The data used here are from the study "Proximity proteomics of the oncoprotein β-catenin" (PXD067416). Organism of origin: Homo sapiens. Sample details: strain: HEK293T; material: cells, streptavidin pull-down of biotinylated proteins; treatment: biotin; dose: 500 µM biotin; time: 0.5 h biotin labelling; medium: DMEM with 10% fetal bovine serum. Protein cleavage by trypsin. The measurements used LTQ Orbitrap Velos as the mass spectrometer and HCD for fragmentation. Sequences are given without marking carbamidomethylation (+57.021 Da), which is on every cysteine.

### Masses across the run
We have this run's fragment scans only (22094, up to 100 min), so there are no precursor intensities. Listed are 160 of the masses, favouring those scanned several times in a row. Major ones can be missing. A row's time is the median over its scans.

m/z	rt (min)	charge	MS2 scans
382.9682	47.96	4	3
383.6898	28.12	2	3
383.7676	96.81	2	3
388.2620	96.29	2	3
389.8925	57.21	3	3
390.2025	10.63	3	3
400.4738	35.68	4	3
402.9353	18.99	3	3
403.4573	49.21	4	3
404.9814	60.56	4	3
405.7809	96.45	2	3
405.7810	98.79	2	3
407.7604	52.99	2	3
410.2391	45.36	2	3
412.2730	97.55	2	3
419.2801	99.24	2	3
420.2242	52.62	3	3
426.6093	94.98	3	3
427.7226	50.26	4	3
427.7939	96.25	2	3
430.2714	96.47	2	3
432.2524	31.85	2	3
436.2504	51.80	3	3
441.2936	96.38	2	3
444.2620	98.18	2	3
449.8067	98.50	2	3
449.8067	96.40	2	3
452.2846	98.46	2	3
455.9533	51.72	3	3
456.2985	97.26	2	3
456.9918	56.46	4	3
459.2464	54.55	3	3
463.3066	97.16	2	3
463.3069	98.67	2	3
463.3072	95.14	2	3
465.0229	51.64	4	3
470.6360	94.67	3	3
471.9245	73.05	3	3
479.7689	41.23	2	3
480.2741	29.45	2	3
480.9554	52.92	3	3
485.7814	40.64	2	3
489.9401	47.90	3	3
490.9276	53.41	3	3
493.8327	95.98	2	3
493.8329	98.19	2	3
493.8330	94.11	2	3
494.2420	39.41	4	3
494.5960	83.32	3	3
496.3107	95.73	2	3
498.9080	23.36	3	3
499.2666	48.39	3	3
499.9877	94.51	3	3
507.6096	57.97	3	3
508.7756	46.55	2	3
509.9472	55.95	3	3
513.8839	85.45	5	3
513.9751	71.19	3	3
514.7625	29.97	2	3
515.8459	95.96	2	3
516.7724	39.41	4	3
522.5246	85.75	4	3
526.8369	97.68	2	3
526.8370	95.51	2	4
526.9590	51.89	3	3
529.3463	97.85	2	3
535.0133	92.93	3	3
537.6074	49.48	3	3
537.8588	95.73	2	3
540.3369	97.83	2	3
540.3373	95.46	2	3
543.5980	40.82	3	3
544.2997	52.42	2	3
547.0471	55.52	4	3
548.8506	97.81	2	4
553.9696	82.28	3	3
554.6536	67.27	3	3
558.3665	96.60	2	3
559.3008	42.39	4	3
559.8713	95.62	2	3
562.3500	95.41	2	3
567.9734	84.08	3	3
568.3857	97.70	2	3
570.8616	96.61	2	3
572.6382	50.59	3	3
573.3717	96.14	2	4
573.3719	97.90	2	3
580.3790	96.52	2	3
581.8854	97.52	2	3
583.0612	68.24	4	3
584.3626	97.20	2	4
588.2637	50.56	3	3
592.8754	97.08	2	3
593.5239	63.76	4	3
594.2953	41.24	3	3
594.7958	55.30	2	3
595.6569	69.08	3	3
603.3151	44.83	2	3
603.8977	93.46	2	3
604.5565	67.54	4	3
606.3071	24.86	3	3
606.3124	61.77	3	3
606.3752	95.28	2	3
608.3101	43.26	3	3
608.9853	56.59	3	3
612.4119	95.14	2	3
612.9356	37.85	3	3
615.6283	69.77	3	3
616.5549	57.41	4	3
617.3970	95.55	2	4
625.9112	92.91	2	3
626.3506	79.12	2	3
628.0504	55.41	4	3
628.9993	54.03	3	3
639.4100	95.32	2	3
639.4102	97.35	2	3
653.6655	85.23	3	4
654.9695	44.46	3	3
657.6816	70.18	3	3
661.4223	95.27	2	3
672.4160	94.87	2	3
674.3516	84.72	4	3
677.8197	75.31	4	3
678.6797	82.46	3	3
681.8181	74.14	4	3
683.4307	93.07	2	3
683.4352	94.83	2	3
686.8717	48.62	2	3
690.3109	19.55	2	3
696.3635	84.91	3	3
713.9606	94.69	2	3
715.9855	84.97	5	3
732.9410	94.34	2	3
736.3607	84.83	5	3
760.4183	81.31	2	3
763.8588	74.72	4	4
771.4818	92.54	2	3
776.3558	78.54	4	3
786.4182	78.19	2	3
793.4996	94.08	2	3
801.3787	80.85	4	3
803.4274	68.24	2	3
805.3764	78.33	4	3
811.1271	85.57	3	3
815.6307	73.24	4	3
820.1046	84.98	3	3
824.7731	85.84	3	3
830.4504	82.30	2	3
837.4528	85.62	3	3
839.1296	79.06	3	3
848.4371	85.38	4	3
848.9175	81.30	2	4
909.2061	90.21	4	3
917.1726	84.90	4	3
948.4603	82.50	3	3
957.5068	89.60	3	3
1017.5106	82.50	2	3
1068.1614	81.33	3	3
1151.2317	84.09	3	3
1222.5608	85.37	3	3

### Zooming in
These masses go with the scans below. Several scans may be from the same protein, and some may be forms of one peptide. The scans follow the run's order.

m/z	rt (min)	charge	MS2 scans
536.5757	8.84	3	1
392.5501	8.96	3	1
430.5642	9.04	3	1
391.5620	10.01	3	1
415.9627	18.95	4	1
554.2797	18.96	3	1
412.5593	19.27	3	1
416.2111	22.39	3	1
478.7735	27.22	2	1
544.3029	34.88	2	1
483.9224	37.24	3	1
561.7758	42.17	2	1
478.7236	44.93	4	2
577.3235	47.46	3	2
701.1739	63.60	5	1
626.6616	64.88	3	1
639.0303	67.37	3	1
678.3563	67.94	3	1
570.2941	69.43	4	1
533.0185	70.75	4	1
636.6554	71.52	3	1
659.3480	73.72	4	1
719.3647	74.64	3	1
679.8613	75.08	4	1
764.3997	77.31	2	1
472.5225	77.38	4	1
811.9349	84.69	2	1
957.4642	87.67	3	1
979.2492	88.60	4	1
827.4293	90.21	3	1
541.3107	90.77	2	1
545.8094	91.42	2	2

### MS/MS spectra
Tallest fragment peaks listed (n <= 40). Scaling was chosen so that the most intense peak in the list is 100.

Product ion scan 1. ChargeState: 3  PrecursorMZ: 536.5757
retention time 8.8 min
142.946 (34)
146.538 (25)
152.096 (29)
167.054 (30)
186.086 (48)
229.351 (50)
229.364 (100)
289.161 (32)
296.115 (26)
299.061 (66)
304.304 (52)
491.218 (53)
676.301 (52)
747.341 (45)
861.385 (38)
Shortlist:
1. MRAESTANAGQSDNR, good, 90%
Source protein: Ankyrin repeat domain-containing protein 17 (ANKRD17, O75179)
Ion assignments: y2 289.161, y4 491.218, b6 676.301, b7 747.341, b8 861.385

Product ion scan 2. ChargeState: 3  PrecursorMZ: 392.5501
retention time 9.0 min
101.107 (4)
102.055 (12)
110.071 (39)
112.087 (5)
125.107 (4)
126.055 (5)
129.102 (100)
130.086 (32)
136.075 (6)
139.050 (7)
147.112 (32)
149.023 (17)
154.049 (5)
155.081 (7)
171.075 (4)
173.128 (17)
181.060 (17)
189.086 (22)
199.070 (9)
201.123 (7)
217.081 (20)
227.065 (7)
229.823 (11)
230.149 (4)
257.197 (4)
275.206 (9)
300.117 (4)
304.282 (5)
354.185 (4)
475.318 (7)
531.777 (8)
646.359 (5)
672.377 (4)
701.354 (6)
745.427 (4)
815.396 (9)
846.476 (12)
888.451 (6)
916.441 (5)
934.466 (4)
Shortlist:
1. LSETVRQNTK, firm, 99%
Source protein: Lymphoid-specific helicase (HELLS, Q9NRZ9)
Ion assignments: Imm-K 101.107, Imm-E 102.055, Imm-R-17 112.087, y1-18 129.102, y1-17 130.086, y1 147.112, a2 173.128, b2 201.123, y2-18 230.149, y9^2 531.777, y5 646.359, y6 745.427, y7 846.476

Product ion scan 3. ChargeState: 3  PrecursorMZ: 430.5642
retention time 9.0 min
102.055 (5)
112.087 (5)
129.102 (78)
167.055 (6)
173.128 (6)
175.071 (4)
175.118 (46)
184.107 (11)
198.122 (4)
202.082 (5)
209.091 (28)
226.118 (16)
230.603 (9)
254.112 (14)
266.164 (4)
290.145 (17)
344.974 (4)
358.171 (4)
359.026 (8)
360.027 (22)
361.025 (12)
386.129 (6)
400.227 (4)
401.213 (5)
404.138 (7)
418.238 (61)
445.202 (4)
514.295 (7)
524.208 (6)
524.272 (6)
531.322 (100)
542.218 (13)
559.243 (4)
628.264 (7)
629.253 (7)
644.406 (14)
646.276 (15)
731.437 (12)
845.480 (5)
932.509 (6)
Shortlist:
1. NKDSNSIIKDR, firm, 98%
Source protein: Lymphoid-specific helicase (HELLS, Q9NRZ9)
Ion assignments: Imm-R-17 112.087, y1 175.118, int(SN) 202.082, b2-17 226.118, y4^2 266.164, y2 290.145, b3 358.171, y3-18 400.227, y3-17 401.213, int(DSNS) 404.138, y3 418.238, b4 445.202, y4-17 514.295, y9^2 524.272, y4 531.322, b5-17 542.218, b5 559.243, b6-18 628.264, b6-17 629.253, y5 644.406, b6 646.276, y6 731.437, y7 845.480, y8 932.509

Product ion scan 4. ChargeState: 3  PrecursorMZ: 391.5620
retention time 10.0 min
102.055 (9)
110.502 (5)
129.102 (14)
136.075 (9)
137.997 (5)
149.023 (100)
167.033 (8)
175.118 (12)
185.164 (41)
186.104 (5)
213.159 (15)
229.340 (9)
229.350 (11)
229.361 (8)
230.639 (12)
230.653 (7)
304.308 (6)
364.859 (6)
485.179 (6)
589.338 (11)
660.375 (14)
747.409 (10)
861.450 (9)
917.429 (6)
Shortlist:
1. VLVNSASAQKR, firm, 99%
Source protein: CLIP-associating protein 2 (CLASP2, O75122)
Ion assignments: y1 175.118, a2 185.164, b2 213.159, y5 589.338, y6 660.375, y7 747.409, y8 861.450

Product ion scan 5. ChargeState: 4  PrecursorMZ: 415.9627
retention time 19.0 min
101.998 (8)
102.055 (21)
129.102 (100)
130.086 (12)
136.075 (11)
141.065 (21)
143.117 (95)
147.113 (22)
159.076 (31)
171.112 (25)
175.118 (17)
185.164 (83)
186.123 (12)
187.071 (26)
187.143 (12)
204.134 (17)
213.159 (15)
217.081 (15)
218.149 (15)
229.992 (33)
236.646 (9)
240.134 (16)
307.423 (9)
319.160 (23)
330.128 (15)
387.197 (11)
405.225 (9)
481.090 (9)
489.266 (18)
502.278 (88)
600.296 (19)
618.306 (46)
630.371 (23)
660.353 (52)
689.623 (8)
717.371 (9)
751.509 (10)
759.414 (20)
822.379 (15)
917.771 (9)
Shortlist:
1. GKNSIDASEEKPVMR, firm, 99%
Source protein: Lymphoid-specific helicase (HELLS, Q9NRZ9)
Ion assignments: Imm-E 102.055, y1 175.118, b2 186.123, b4 387.197, y3 405.225, y4 502.278, y5 630.371, y6 759.414

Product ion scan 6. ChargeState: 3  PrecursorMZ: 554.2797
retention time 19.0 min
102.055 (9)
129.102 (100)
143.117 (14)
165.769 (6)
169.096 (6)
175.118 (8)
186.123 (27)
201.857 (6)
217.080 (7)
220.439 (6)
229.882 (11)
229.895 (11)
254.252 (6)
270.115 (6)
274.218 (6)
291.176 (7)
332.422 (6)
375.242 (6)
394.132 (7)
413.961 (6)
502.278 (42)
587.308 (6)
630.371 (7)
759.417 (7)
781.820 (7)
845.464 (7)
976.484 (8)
The same neutral mass as scan 5, in a different charge state and at about the same time. Shared peaks include that scan's b2, y1, y4, y5 and y6.
Shortlist:
1. GKNSIDASEEKPVMR, good, 90%
Source protein: Lymphoid-specific helicase (HELLS, Q9NRZ9)
Ion assignments: Imm-E 102.055, b2-17 169.096, y1 175.118, b2 186.123, y4 502.278, y5 630.371, y6 759.417

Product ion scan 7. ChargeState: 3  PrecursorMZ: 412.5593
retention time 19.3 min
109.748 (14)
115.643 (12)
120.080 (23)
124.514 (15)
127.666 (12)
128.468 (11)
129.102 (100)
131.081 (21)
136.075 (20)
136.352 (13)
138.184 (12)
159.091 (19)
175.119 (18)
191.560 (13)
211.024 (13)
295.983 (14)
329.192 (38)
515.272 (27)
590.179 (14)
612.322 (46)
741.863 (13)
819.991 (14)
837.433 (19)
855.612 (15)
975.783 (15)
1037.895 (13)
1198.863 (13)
Shortlist:
1. QAAKPQPWGPR, firm, 99%
Source protein: Pericentrin (PCNT, O95613)
Ion assignments: Imm-W 159.091, y1 175.119, y3 329.192, y4 515.272, y5 612.322, y7 837.433

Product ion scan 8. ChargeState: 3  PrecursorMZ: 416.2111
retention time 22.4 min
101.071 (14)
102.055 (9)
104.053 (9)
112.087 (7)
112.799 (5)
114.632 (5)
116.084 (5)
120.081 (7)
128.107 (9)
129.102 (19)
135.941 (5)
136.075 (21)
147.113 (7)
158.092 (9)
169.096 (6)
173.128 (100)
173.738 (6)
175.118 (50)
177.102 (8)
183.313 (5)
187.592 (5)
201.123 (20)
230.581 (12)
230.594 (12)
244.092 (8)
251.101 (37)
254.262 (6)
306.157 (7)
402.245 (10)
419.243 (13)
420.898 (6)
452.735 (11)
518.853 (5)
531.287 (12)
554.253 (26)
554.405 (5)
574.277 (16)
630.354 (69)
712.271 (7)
Shortlist:
1. VNEAREELMR, good, 90%
Source protein: ADP-ribosylation factor 1 (ARF1, P84077) (or a close relative)
Ion assignments: Imm-E 102.055, Imm-M 104.053, Imm-R-17 112.087, y1-17 158.092, y1 175.118, y2 306.157, y3 419.243, y7^2 452.735, y9^2 574.277

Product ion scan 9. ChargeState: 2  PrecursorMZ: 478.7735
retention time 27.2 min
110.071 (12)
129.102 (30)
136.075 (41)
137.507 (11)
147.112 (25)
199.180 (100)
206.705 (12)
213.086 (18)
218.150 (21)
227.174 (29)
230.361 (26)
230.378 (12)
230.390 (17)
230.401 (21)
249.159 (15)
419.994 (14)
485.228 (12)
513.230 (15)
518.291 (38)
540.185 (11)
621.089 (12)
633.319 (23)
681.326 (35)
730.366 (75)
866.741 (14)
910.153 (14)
Shortlist:
1. ILPDSGGVAK, firm, 99%
Source protein: CCR4-NOT transcription complex subunit 1 (CNOT1, A5YKK6)
Ion assignments: y1-18 129.102, y1 147.112, a2 199.180, int(PD) 213.086, y2 218.150, b2 227.174, int(PDSGGV) 513.230, y6 518.291, y7 633.319, y8 730.366

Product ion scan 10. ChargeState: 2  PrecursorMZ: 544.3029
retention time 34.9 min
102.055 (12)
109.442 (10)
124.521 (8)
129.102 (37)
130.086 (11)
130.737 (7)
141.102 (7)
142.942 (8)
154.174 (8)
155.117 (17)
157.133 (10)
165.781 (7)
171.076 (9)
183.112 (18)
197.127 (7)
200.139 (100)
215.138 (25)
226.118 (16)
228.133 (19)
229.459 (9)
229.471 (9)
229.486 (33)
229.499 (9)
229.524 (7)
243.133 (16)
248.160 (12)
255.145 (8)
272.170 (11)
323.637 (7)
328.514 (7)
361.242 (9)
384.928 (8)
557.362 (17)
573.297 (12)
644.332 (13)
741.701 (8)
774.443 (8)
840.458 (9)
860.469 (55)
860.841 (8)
Shortlist:
1. NLSESPVITK, good, 90%
Source protein: Nucleosome-remodeling factor subunit BPTF (BPTF, Q12830)
Ion assignments: Imm-E 102.055, y1-18 129.102, y1-17 130.086, a2 200.139, b2 228.133, y2 248.160, y3 361.242, y5 557.362, y8 860.469

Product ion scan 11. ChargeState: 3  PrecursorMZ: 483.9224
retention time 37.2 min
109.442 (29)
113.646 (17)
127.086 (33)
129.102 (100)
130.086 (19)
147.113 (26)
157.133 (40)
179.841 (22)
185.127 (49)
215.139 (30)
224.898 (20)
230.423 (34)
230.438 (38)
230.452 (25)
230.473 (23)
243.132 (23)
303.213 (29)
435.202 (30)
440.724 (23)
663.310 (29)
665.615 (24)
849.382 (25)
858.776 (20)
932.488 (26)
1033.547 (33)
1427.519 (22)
Shortlist:
1. IAMTTCEQIVRK, good, 90%
Source protein: CCR4-NOT transcription complex subunit 1 (CNOT1, A5YKK6)
Ion assignments: y1-18 129.102, y1-17 130.086, y1 147.113, a2 157.133, b2 185.127, y2 303.213, y7 932.488, y8 1033.547

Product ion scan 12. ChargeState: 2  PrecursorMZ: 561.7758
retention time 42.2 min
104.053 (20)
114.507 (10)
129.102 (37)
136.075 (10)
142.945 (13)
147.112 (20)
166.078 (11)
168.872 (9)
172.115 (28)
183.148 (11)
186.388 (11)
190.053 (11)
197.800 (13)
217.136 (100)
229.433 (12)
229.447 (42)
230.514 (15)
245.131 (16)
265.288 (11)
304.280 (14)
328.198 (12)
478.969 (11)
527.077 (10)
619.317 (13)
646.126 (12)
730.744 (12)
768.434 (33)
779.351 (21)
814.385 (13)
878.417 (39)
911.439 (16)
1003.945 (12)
Shortlist:
1. MIVCNQVMK, firm, 99%
Source protein: Nucleosome-remodeling factor subunit BPTF (BPTF, Q12830)
Ion assignments: Imm-M 104.053, y1-18 129.102, y1 147.112, a2 217.136, b2 245.131, y5 619.317, y6 779.351, y7 878.417

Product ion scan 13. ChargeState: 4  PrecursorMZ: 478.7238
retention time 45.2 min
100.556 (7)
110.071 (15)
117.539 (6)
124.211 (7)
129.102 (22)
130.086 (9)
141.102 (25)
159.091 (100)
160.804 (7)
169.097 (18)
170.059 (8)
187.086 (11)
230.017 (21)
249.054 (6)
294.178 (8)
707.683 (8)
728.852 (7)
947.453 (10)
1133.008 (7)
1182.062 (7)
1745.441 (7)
Shortlist: unassigned

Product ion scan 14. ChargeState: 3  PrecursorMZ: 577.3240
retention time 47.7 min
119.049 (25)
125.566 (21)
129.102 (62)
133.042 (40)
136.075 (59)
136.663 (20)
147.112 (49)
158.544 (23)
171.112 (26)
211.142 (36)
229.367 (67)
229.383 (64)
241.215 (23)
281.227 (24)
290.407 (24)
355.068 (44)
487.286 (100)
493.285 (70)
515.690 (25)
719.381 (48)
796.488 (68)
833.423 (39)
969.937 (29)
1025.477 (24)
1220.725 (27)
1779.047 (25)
Shortlist:
1. RPPAAPENTPLVPSGVK, good, 90%
Source protein: Protein PRRC2A (PRRC2A, P48634)
Ion assignments: y1-18 129.102, y1 147.112, y5 487.286, b5 493.285, b7 719.381, y8 796.488, b8 833.423

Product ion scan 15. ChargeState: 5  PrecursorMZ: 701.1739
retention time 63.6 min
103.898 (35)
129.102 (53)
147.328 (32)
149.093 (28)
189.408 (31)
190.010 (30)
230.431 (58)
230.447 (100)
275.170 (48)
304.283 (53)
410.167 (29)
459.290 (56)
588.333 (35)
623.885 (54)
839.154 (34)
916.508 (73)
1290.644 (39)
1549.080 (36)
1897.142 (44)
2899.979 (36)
Shortlist:
1. PKKKPTPIQLNPAPDGSAVNGTSSAETNLEALQK, tentative, 60%
2. something unlisted, tentative, 40%
Source protein: Dual specificity mitogen-activated protein kinase kinase 1 (MAP2K1, Q02750), if the peptide is right
Ion assignments: y1-18 129.102, y2 275.170, y4 459.290, y5 588.333, y8 916.508, y12 1290.644

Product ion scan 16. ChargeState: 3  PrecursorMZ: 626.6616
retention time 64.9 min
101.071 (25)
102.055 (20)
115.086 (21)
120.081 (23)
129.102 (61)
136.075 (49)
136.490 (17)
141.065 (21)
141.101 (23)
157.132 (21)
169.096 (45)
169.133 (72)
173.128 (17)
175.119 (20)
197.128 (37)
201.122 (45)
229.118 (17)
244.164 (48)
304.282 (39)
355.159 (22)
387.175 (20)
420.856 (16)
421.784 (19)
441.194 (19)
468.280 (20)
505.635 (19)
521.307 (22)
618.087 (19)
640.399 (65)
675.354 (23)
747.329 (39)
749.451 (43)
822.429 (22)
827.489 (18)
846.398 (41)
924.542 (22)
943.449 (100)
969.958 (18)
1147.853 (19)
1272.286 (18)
Shortlist:
1. ADPAIKEPLPVEDVCPK, good, 90%
Source protein: A-kinase anchor protein 1, mitochondrial (AKAP1, Q92667)
Ion assignments: Imm-E 102.055, y1-18 129.102, y2 244.164, b4 355.159, int(PVED) 441.194, int(IKEP) 468.280, y6 747.329, b8 822.429, y7 846.398, y8 943.449

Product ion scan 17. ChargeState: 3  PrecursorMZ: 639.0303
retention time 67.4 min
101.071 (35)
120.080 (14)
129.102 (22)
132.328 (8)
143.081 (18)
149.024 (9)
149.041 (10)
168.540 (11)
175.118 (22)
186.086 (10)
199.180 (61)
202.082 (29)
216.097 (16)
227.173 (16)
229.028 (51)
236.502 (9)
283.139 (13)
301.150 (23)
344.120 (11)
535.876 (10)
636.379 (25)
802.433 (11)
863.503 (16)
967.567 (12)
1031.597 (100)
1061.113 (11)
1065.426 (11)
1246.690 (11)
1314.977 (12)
Shortlist:
1. LLSNVAASQPANISVFKR, good, 90%
Source protein: Serine/threonine-protein kinase WNK3 (WNK3, Q9BYP7)
Ion assignments: Imm-Q 101.071, Imm-F 120.080, int(AA) 143.081, y1 175.118, int(AN) 186.086, a2 199.180, int(SN) 202.082, int(SQ) 216.097, b2 227.173, int(PAN) 283.139, int(SNV) 301.150, y5 636.379, y7 863.503, y9 1031.597, y11 1246.690

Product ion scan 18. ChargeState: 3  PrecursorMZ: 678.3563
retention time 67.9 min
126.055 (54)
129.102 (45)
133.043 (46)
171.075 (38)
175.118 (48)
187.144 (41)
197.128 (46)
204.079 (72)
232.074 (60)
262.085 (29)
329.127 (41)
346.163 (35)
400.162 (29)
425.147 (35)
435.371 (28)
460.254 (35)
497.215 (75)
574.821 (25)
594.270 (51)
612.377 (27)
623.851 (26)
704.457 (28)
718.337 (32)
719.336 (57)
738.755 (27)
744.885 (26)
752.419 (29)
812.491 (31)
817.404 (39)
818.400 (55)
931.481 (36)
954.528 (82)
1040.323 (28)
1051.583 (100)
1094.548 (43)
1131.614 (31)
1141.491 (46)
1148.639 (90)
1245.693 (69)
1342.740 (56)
Shortlist:
1. CAPAPPPPPPPPTSGPIGGLR, firm, 99%
Source protein: Nucleosome-remodeling factor subunit BPTF (BPTF, Q12830)
Ion assignments: a1 133.043, y1 175.118, a2 204.079, b2 232.074, b3 329.127, b4 400.162, int(PAPPP) 460.254, b5 497.215, y12^2 574.821, b6 594.270, y6 612.377, y10 954.528, y11 1051.583, y12-17 1131.614, y12 1148.639, y13 1245.693, y14 1342.740

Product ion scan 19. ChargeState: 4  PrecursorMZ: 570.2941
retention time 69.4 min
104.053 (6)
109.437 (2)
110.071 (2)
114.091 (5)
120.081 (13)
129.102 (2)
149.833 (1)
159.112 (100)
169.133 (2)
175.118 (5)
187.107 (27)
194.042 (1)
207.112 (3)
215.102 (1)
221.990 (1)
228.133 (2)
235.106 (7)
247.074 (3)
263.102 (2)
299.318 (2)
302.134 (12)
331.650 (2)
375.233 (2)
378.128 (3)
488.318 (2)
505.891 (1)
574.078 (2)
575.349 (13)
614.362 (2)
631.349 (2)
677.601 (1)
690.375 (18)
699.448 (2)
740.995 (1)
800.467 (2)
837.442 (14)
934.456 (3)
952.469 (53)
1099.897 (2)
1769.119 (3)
Shortlist:
1. NLPTRGTAEWLSFDVTDTVR, good, 90%
Source protein: Transforming growth factor beta-3 proprotein (TGFB3, P10600)
Ion assignments: Imm-F 120.081, y1 175.118, b2 228.133, int(TAE) 302.134, y3 375.233, y6 690.375, y8-18 934.456, y8 952.469

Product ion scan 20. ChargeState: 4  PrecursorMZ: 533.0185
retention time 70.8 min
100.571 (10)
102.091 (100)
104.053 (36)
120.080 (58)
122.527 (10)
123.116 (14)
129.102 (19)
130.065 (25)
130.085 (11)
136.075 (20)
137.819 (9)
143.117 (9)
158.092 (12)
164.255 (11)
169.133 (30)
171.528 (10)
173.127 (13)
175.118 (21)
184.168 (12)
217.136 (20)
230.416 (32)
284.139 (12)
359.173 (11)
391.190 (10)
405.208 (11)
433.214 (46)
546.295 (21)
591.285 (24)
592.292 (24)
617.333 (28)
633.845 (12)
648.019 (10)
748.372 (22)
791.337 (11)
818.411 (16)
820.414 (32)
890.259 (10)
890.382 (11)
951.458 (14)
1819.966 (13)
Shortlist:
1. HKSSLNSSPWSGLMALGNSR, good, 90%
Source protein: Dolichyl-diphosphooligosaccharide--protein glycosyltransferase subunit STT3B (STT3B, Q8TCJ2)
Ion assignments: Imm-M 104.053, y1-17 158.092, y1 175.118, y4 433.214, y5 546.295, y6 617.333, y7 748.372
Likely co-fragmented peptide: LMNLWTER/2 at m/z 531.77, with b3 359.173, y3 405.208, y4 591.285, y6 818.411

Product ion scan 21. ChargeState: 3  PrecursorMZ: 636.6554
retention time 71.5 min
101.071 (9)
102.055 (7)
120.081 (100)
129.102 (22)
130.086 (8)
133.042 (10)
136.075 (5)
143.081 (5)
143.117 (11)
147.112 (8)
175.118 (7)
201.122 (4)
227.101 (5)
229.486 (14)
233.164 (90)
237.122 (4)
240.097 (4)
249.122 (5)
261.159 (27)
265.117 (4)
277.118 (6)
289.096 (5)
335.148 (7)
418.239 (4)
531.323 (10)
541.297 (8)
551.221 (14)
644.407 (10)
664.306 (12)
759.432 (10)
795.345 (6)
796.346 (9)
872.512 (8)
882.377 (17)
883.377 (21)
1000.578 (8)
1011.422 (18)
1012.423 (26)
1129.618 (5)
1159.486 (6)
Shortlist:
1. LFTECQEQLDILRDK, firm, 99%
Source protein: Protein HIRA (HIRA, P54198)
Ion assignments: Imm-Q 101.071, Imm-E 102.055, Imm-F 120.081, y1-18 129.102, y1-17 130.086, Imm-C(cam) 133.042, y1 147.112, a2 233.164, int(FT) 249.122, b2 261.159, int(CQ) 289.096, y3 418.239, y4 531.323, y5 644.407, y6 759.432, y7 872.512, y8 1000.578, y9 1129.618

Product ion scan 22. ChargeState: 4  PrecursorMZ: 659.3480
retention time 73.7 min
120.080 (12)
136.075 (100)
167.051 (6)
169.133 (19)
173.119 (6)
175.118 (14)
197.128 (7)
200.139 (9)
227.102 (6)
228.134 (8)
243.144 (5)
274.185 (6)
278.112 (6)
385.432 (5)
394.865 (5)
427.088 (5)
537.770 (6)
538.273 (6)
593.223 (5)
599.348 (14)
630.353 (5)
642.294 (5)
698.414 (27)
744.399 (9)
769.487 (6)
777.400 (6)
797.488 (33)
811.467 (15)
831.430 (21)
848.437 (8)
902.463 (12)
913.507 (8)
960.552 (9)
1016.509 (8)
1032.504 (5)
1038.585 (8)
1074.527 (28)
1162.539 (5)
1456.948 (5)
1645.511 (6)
Shortlist:
1. NLNKIIDINYYPVPEACLSNKR, good, 90%
Source protein: Ribonucleoside-diphosphate reductase large subunit (RRM1, P23921)
Ion assignments: Imm-Y 136.075, int(PV-28) 169.133, y1 175.118, int(PV) 197.128, a2 200.139, int(PE) 227.102, b2 228.134, int(NK) 243.144, int(NY) 278.112, y9^2 537.770, y9^2 13C 538.273, y6 777.400, b7 811.467, y7 848.437, b9 1038.585, y9 1074.527
Likely co-fragmented peptide: TRIIDVVYNASNNELVR/3 at m/z 659.36, with y2 274.185, b5 599.348, y5 630.353, b6 698.414, y6 744.399, b7 797.488, y7 831.430, y8 902.463, b8 960.552, y9 1016.509

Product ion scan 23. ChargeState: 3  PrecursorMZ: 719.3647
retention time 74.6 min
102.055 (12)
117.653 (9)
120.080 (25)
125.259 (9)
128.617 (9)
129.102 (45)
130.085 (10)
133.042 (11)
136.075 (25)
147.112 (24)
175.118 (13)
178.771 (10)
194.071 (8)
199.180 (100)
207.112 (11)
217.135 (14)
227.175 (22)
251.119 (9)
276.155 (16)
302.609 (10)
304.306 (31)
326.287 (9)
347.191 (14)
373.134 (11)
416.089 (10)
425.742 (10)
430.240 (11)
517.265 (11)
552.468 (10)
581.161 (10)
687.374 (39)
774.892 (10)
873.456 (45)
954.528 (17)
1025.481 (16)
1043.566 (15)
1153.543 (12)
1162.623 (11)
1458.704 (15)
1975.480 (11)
Shortlist:
1. LLEENVSAFKTEYDAVAEK, good, 90%
Source protein: Structural maintenance of chromosomes protein 4 (SMC4, Q9NTJ3)
Ion assignments: Imm-E 102.055, Imm-F 120.080, y1-18 129.102, y1-17 130.085, Imm-Y 136.075, y1 147.112, a2 199.180, b2 227.175, y2 276.155, y3 347.191, int(EEN) 373.134, y9 1025.481, y13 1458.704

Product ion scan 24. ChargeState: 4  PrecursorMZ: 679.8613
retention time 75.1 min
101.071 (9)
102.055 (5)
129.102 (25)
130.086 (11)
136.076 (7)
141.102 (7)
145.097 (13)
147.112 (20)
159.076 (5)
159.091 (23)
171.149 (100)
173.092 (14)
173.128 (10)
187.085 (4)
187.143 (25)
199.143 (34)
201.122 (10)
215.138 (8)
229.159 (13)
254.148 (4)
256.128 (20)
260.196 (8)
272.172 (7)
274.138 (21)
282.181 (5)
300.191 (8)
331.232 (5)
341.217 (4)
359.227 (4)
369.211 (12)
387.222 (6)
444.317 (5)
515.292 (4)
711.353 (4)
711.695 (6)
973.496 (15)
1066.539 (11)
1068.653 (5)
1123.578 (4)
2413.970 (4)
Shortlist:
1. VVTATLWGEDADKFDGSRQPVLAIK, good, 90%
Source protein: Replication protein A 70 kDa DNA-binding subunit (RPA1, P27694)
Ion assignments: Imm-Q 101.071, Imm-E 102.055, y1-18 129.102, y1-17 130.086, int(TA-28) 145.097, y1 147.112, Imm-W 159.091, a2 171.149, int(TA) 173.092, int(VT-28) 173.128, int(TL-28) 187.143, b2 199.143, int(VT) 201.122, int(TL) 215.138, int(TAT-18) 256.128, y2 260.196, int(TAT) 274.138, b3-18 282.181, b3 300.191, y3 331.232, int(TATL) 387.222, y4 444.317, y18^2 973.496, y19^2 1066.539, y10 1068.653

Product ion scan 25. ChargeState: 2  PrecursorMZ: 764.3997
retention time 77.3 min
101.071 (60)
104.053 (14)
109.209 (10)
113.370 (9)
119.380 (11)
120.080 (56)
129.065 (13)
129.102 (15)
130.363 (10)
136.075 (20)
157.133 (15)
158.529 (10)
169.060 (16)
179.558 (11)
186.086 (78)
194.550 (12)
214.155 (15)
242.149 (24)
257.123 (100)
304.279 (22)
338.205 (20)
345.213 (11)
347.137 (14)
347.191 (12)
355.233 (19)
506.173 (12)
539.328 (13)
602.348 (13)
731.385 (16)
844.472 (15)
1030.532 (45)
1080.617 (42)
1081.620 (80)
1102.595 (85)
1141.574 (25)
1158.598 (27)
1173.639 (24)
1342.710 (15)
Shortlist:
1. GQALQGELEAALEAK, firm, 99%
Source protein: Pericentrin (PCNT, O95613)
Ion assignments: Imm-Q 101.071, y1-18 129.102, b2-17 169.060, b2 186.086, b3 257.123, y3 347.191, y6 602.348, y7 731.385, y8 844.472, y10 1030.532, y11-17 1141.574, y11 1158.598, y13 1342.710

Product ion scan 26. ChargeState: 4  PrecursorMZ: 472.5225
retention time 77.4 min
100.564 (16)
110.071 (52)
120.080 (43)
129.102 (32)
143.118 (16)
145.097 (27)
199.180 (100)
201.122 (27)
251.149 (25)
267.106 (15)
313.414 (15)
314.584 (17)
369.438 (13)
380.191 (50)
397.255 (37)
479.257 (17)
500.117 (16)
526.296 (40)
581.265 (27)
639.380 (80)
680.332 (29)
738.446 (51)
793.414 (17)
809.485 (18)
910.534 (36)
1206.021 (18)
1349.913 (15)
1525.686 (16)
Shortlist:
1. LIDLHTNVATAVLEHIK, good, 90%
Source protein: Sec1 family domain-containing protein 1 (SCFD1, Q8WVM8)
Ion assignments: Imm-H 110.071, y1-18 129.102, a2 199.180, int(LH) 251.149, int(EH) 267.106, int(LEH) 380.191, y3 397.255, int(IDLH) 479.257, y4 526.296, y5 639.380, y6 738.446, y7 809.485, y8 910.534

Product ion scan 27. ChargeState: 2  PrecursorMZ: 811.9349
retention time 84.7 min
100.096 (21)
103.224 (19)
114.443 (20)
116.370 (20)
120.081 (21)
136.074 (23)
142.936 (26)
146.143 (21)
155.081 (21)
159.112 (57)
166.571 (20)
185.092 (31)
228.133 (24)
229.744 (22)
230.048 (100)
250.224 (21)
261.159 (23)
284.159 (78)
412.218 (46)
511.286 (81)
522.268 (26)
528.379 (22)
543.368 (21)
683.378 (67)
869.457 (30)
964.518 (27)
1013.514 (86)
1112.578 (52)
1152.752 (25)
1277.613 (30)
Shortlist:
1. [Acetyl]-AAVQVVGSWPSVQPR, firm, 99%
Source protein: HEAT repeat-containing protein 6 (HEATR6, Q6AI08)
Ion assignments: b2 185.092, int(VQ) 228.133, b3 284.159, b4 412.218, b5 511.286, y6 683.378, y7 869.457, y9 1013.514, y10 1112.578

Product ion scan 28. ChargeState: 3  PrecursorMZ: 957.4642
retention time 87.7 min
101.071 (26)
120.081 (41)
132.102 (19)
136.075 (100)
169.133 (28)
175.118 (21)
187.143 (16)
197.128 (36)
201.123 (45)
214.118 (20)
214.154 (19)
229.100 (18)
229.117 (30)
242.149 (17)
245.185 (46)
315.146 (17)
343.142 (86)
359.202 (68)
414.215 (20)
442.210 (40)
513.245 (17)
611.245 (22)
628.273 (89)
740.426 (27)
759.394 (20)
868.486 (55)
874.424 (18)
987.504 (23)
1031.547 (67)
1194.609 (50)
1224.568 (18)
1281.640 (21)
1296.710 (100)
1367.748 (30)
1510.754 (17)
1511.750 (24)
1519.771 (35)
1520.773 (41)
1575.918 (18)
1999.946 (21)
Shortlist:
1. ILRDIEQYYSTQIDEMPMNVADLI, good, 90%
Source protein: Eukaryotic initiation factor 4A-III (EIF4A3, P38919)
Ion assignments: Imm-Q 101.071, y1 132.102, Imm-Y 136.075, y2 245.185, int(PMN) 343.142, int(PMNV) 442.210, int(PMNVA) 513.245, int(PMNVAD) 628.273, b6 740.426, b7 868.486, b8 1031.547, b9 1194.609, b10 1281.640, b12 1510.754, b12 13C 1511.750

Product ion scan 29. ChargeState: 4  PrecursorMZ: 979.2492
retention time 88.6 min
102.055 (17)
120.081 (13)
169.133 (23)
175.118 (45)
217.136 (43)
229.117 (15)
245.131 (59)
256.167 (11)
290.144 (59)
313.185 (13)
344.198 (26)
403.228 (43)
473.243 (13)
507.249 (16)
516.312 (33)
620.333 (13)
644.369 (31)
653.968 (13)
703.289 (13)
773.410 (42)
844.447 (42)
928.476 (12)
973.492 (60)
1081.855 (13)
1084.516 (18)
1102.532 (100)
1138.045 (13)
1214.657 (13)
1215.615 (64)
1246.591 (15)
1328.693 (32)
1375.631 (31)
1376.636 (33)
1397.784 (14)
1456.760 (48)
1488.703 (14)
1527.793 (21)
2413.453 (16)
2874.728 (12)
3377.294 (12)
Shortlist:
1. LMVELSKSQDDEIGDGTTGVVVLAGALLEEAEQLLDR, firm, 99%
Source protein: T-complex protein 1 subunit epsilon (CCT5, P48643)
Ion assignments: Imm-E 102.055, y1 175.118, a2 217.136, int(VE) 229.117, b2 245.131, int(GVV) 256.167, y2 290.144, int(LAGA) 313.185, b3 344.198, y3 403.228, b4 473.243, y4 516.312, y5 644.369, y6 773.410, y7 844.447, y8 973.492, y9-18 1084.516, y9 1102.532, y10 1215.615, b11 1246.591, y11 1328.693, b12 1375.631, b12 13C 1376.636, y13 1456.760, y14 1527.793

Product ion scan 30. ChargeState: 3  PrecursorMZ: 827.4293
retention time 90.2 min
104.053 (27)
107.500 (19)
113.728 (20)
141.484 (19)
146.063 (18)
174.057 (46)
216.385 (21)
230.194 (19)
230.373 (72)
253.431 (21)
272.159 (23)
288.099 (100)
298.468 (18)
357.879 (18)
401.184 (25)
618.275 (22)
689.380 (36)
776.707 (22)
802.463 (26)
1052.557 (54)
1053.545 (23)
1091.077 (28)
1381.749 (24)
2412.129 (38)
Shortlist:
1. [Acetyl]-MNLDSLSLALSQISYLVDNLTK, good, 90%
Source protein: CCR4-NOT transcription complex subunit 1 (CNOT1, A5YKK6)
Ion assignments: Imm-M 104.053, a1 146.063, b1 174.057, int(SLA) 272.159, b2 288.099, b3 401.184, y6 689.380, y7 802.463, y9 1052.557

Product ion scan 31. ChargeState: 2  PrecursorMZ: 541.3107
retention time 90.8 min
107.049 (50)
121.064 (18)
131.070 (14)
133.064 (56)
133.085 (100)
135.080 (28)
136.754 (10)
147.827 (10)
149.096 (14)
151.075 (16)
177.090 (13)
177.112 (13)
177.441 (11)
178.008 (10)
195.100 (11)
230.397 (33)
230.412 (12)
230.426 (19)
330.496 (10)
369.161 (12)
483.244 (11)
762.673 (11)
Shortlist: none found

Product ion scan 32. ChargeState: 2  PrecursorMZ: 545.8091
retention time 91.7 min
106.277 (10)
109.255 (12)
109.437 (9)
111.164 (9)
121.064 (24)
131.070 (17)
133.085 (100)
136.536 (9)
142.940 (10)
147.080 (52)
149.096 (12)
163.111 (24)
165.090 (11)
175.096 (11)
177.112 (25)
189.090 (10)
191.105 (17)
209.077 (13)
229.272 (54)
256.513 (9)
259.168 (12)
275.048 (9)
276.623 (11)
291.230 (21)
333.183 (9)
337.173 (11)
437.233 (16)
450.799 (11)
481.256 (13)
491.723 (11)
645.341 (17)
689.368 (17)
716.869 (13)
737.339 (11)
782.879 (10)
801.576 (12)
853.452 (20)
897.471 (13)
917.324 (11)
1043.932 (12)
Shortlist:
1. GNGFRLLSAR, tentative, 60%
2. something unlisted, tentative, 40%
Source protein: HEAT repeat-containing protein 6 (HEATR6, Q6AI08), if the peptide is right
Ion assignments: y3 333.183, b6 645.341

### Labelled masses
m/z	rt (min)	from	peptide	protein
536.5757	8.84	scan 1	MRAESTANAGQSDNR	ANKRD17
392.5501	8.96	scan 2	LSETVRQNTK	HELLS
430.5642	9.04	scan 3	NKDSNSIIKDR	HELLS
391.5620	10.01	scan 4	VLVNSASAQKR	CLASP2
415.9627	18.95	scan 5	GKNSIDASEEKPVMR	HELLS
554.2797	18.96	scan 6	GKNSIDASEEKPVMR	HELLS
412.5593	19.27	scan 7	QAAKPQPWGPR	PCNT
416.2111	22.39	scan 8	VNEAREELMR	ARF1 (or a close relative)
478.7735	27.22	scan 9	ILPDSGGVAK	CNOT1
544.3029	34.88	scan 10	NLSESPVITK	BPTF
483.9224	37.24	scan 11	IAMTTCEQIVRK	CNOT1
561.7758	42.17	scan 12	MIVCNQVMK	BPTF
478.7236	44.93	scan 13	unassigned	-
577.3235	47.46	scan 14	RPPAAPENTPLVPSGVK	PRRC2A
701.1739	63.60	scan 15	PKKKPTPIQLNPAPDGSAVNGTSSAETNLEALQK (uncertain)	MAP2K1, if the peptide is right
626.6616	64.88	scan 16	ADPAIKEPLPVEDVCPK	AKAP1
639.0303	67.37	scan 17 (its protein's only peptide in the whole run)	LLSNVAASQPANISVFKR	WNK3 (rests on one peptide)
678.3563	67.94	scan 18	CAPAPPPPPPPPTSGPIGGLR	BPTF
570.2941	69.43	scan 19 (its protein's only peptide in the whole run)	NLPTRGTAEWLSFDVTDTVR	TGFB3 (rests on one peptide)
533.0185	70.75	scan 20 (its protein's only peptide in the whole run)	HKSSLNSSPWSGLMALGNSR	STT3B (rests on one peptide)
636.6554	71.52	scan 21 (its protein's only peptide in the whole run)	LFTECQEQLDILRDK	HIRA (rests on one peptide)
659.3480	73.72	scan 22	NLNKIIDINYYPVPEACLSNKR	RRM1
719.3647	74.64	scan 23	LLEENVSAFKTEYDAVAEK	SMC4
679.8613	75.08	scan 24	VVTATLWGEDADKFDGSRQPVLAIK	RPA1
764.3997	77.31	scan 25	GQALQGELEAALEAK	PCNT
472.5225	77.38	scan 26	LIDLHTNVATAVLEHIK	SCFD1
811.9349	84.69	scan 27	[Acetyl]-AAVQVVGSWPSVQPR	HEATR6
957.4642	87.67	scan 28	ILRDIEQYYSTQIDEMPMNVADLI	EIF4A3
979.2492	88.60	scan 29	LMVELSKSQDDEIGDGTTGVVVLAGALLEEAEQLLDR	CCT5
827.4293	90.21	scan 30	[Acetyl]-MNLDSLSLALSQISYLVDNLTK	CNOT1
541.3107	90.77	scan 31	unassigned	-
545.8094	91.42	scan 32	GNGFRLLSAR (uncertain)	HEATR6, if the peptide is right

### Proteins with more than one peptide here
- Scans 2, 3, 5 and 6: 3 peptides of Lymphoid-specific helicase (HELLS, Q9NRZ9). These scans cover residues 112-126 and 176-196 of its 838 residues.
- Scans 7 and 25: 2 peptides of Pericentrin (PCNT, O95613). These scans cover residues 1508-1518 and 1785-1799 of its 3336 residues.
- Scans 9, 11 and 30: 3 peptides of CCR4-NOT transcription complex subunit 1 (CNOT1, A5YKK6). These scans cover residues 1-22, 239-248 and 1415-1426 of its 2376 residues.
- Scans 10, 12 and 18: 3 peptides of Nucleosome-remodeling factor subunit BPTF (BPTF, Q12830). These scans cover residues 20-40, 1227-1236 and 2694-2702 of its 3046 residues.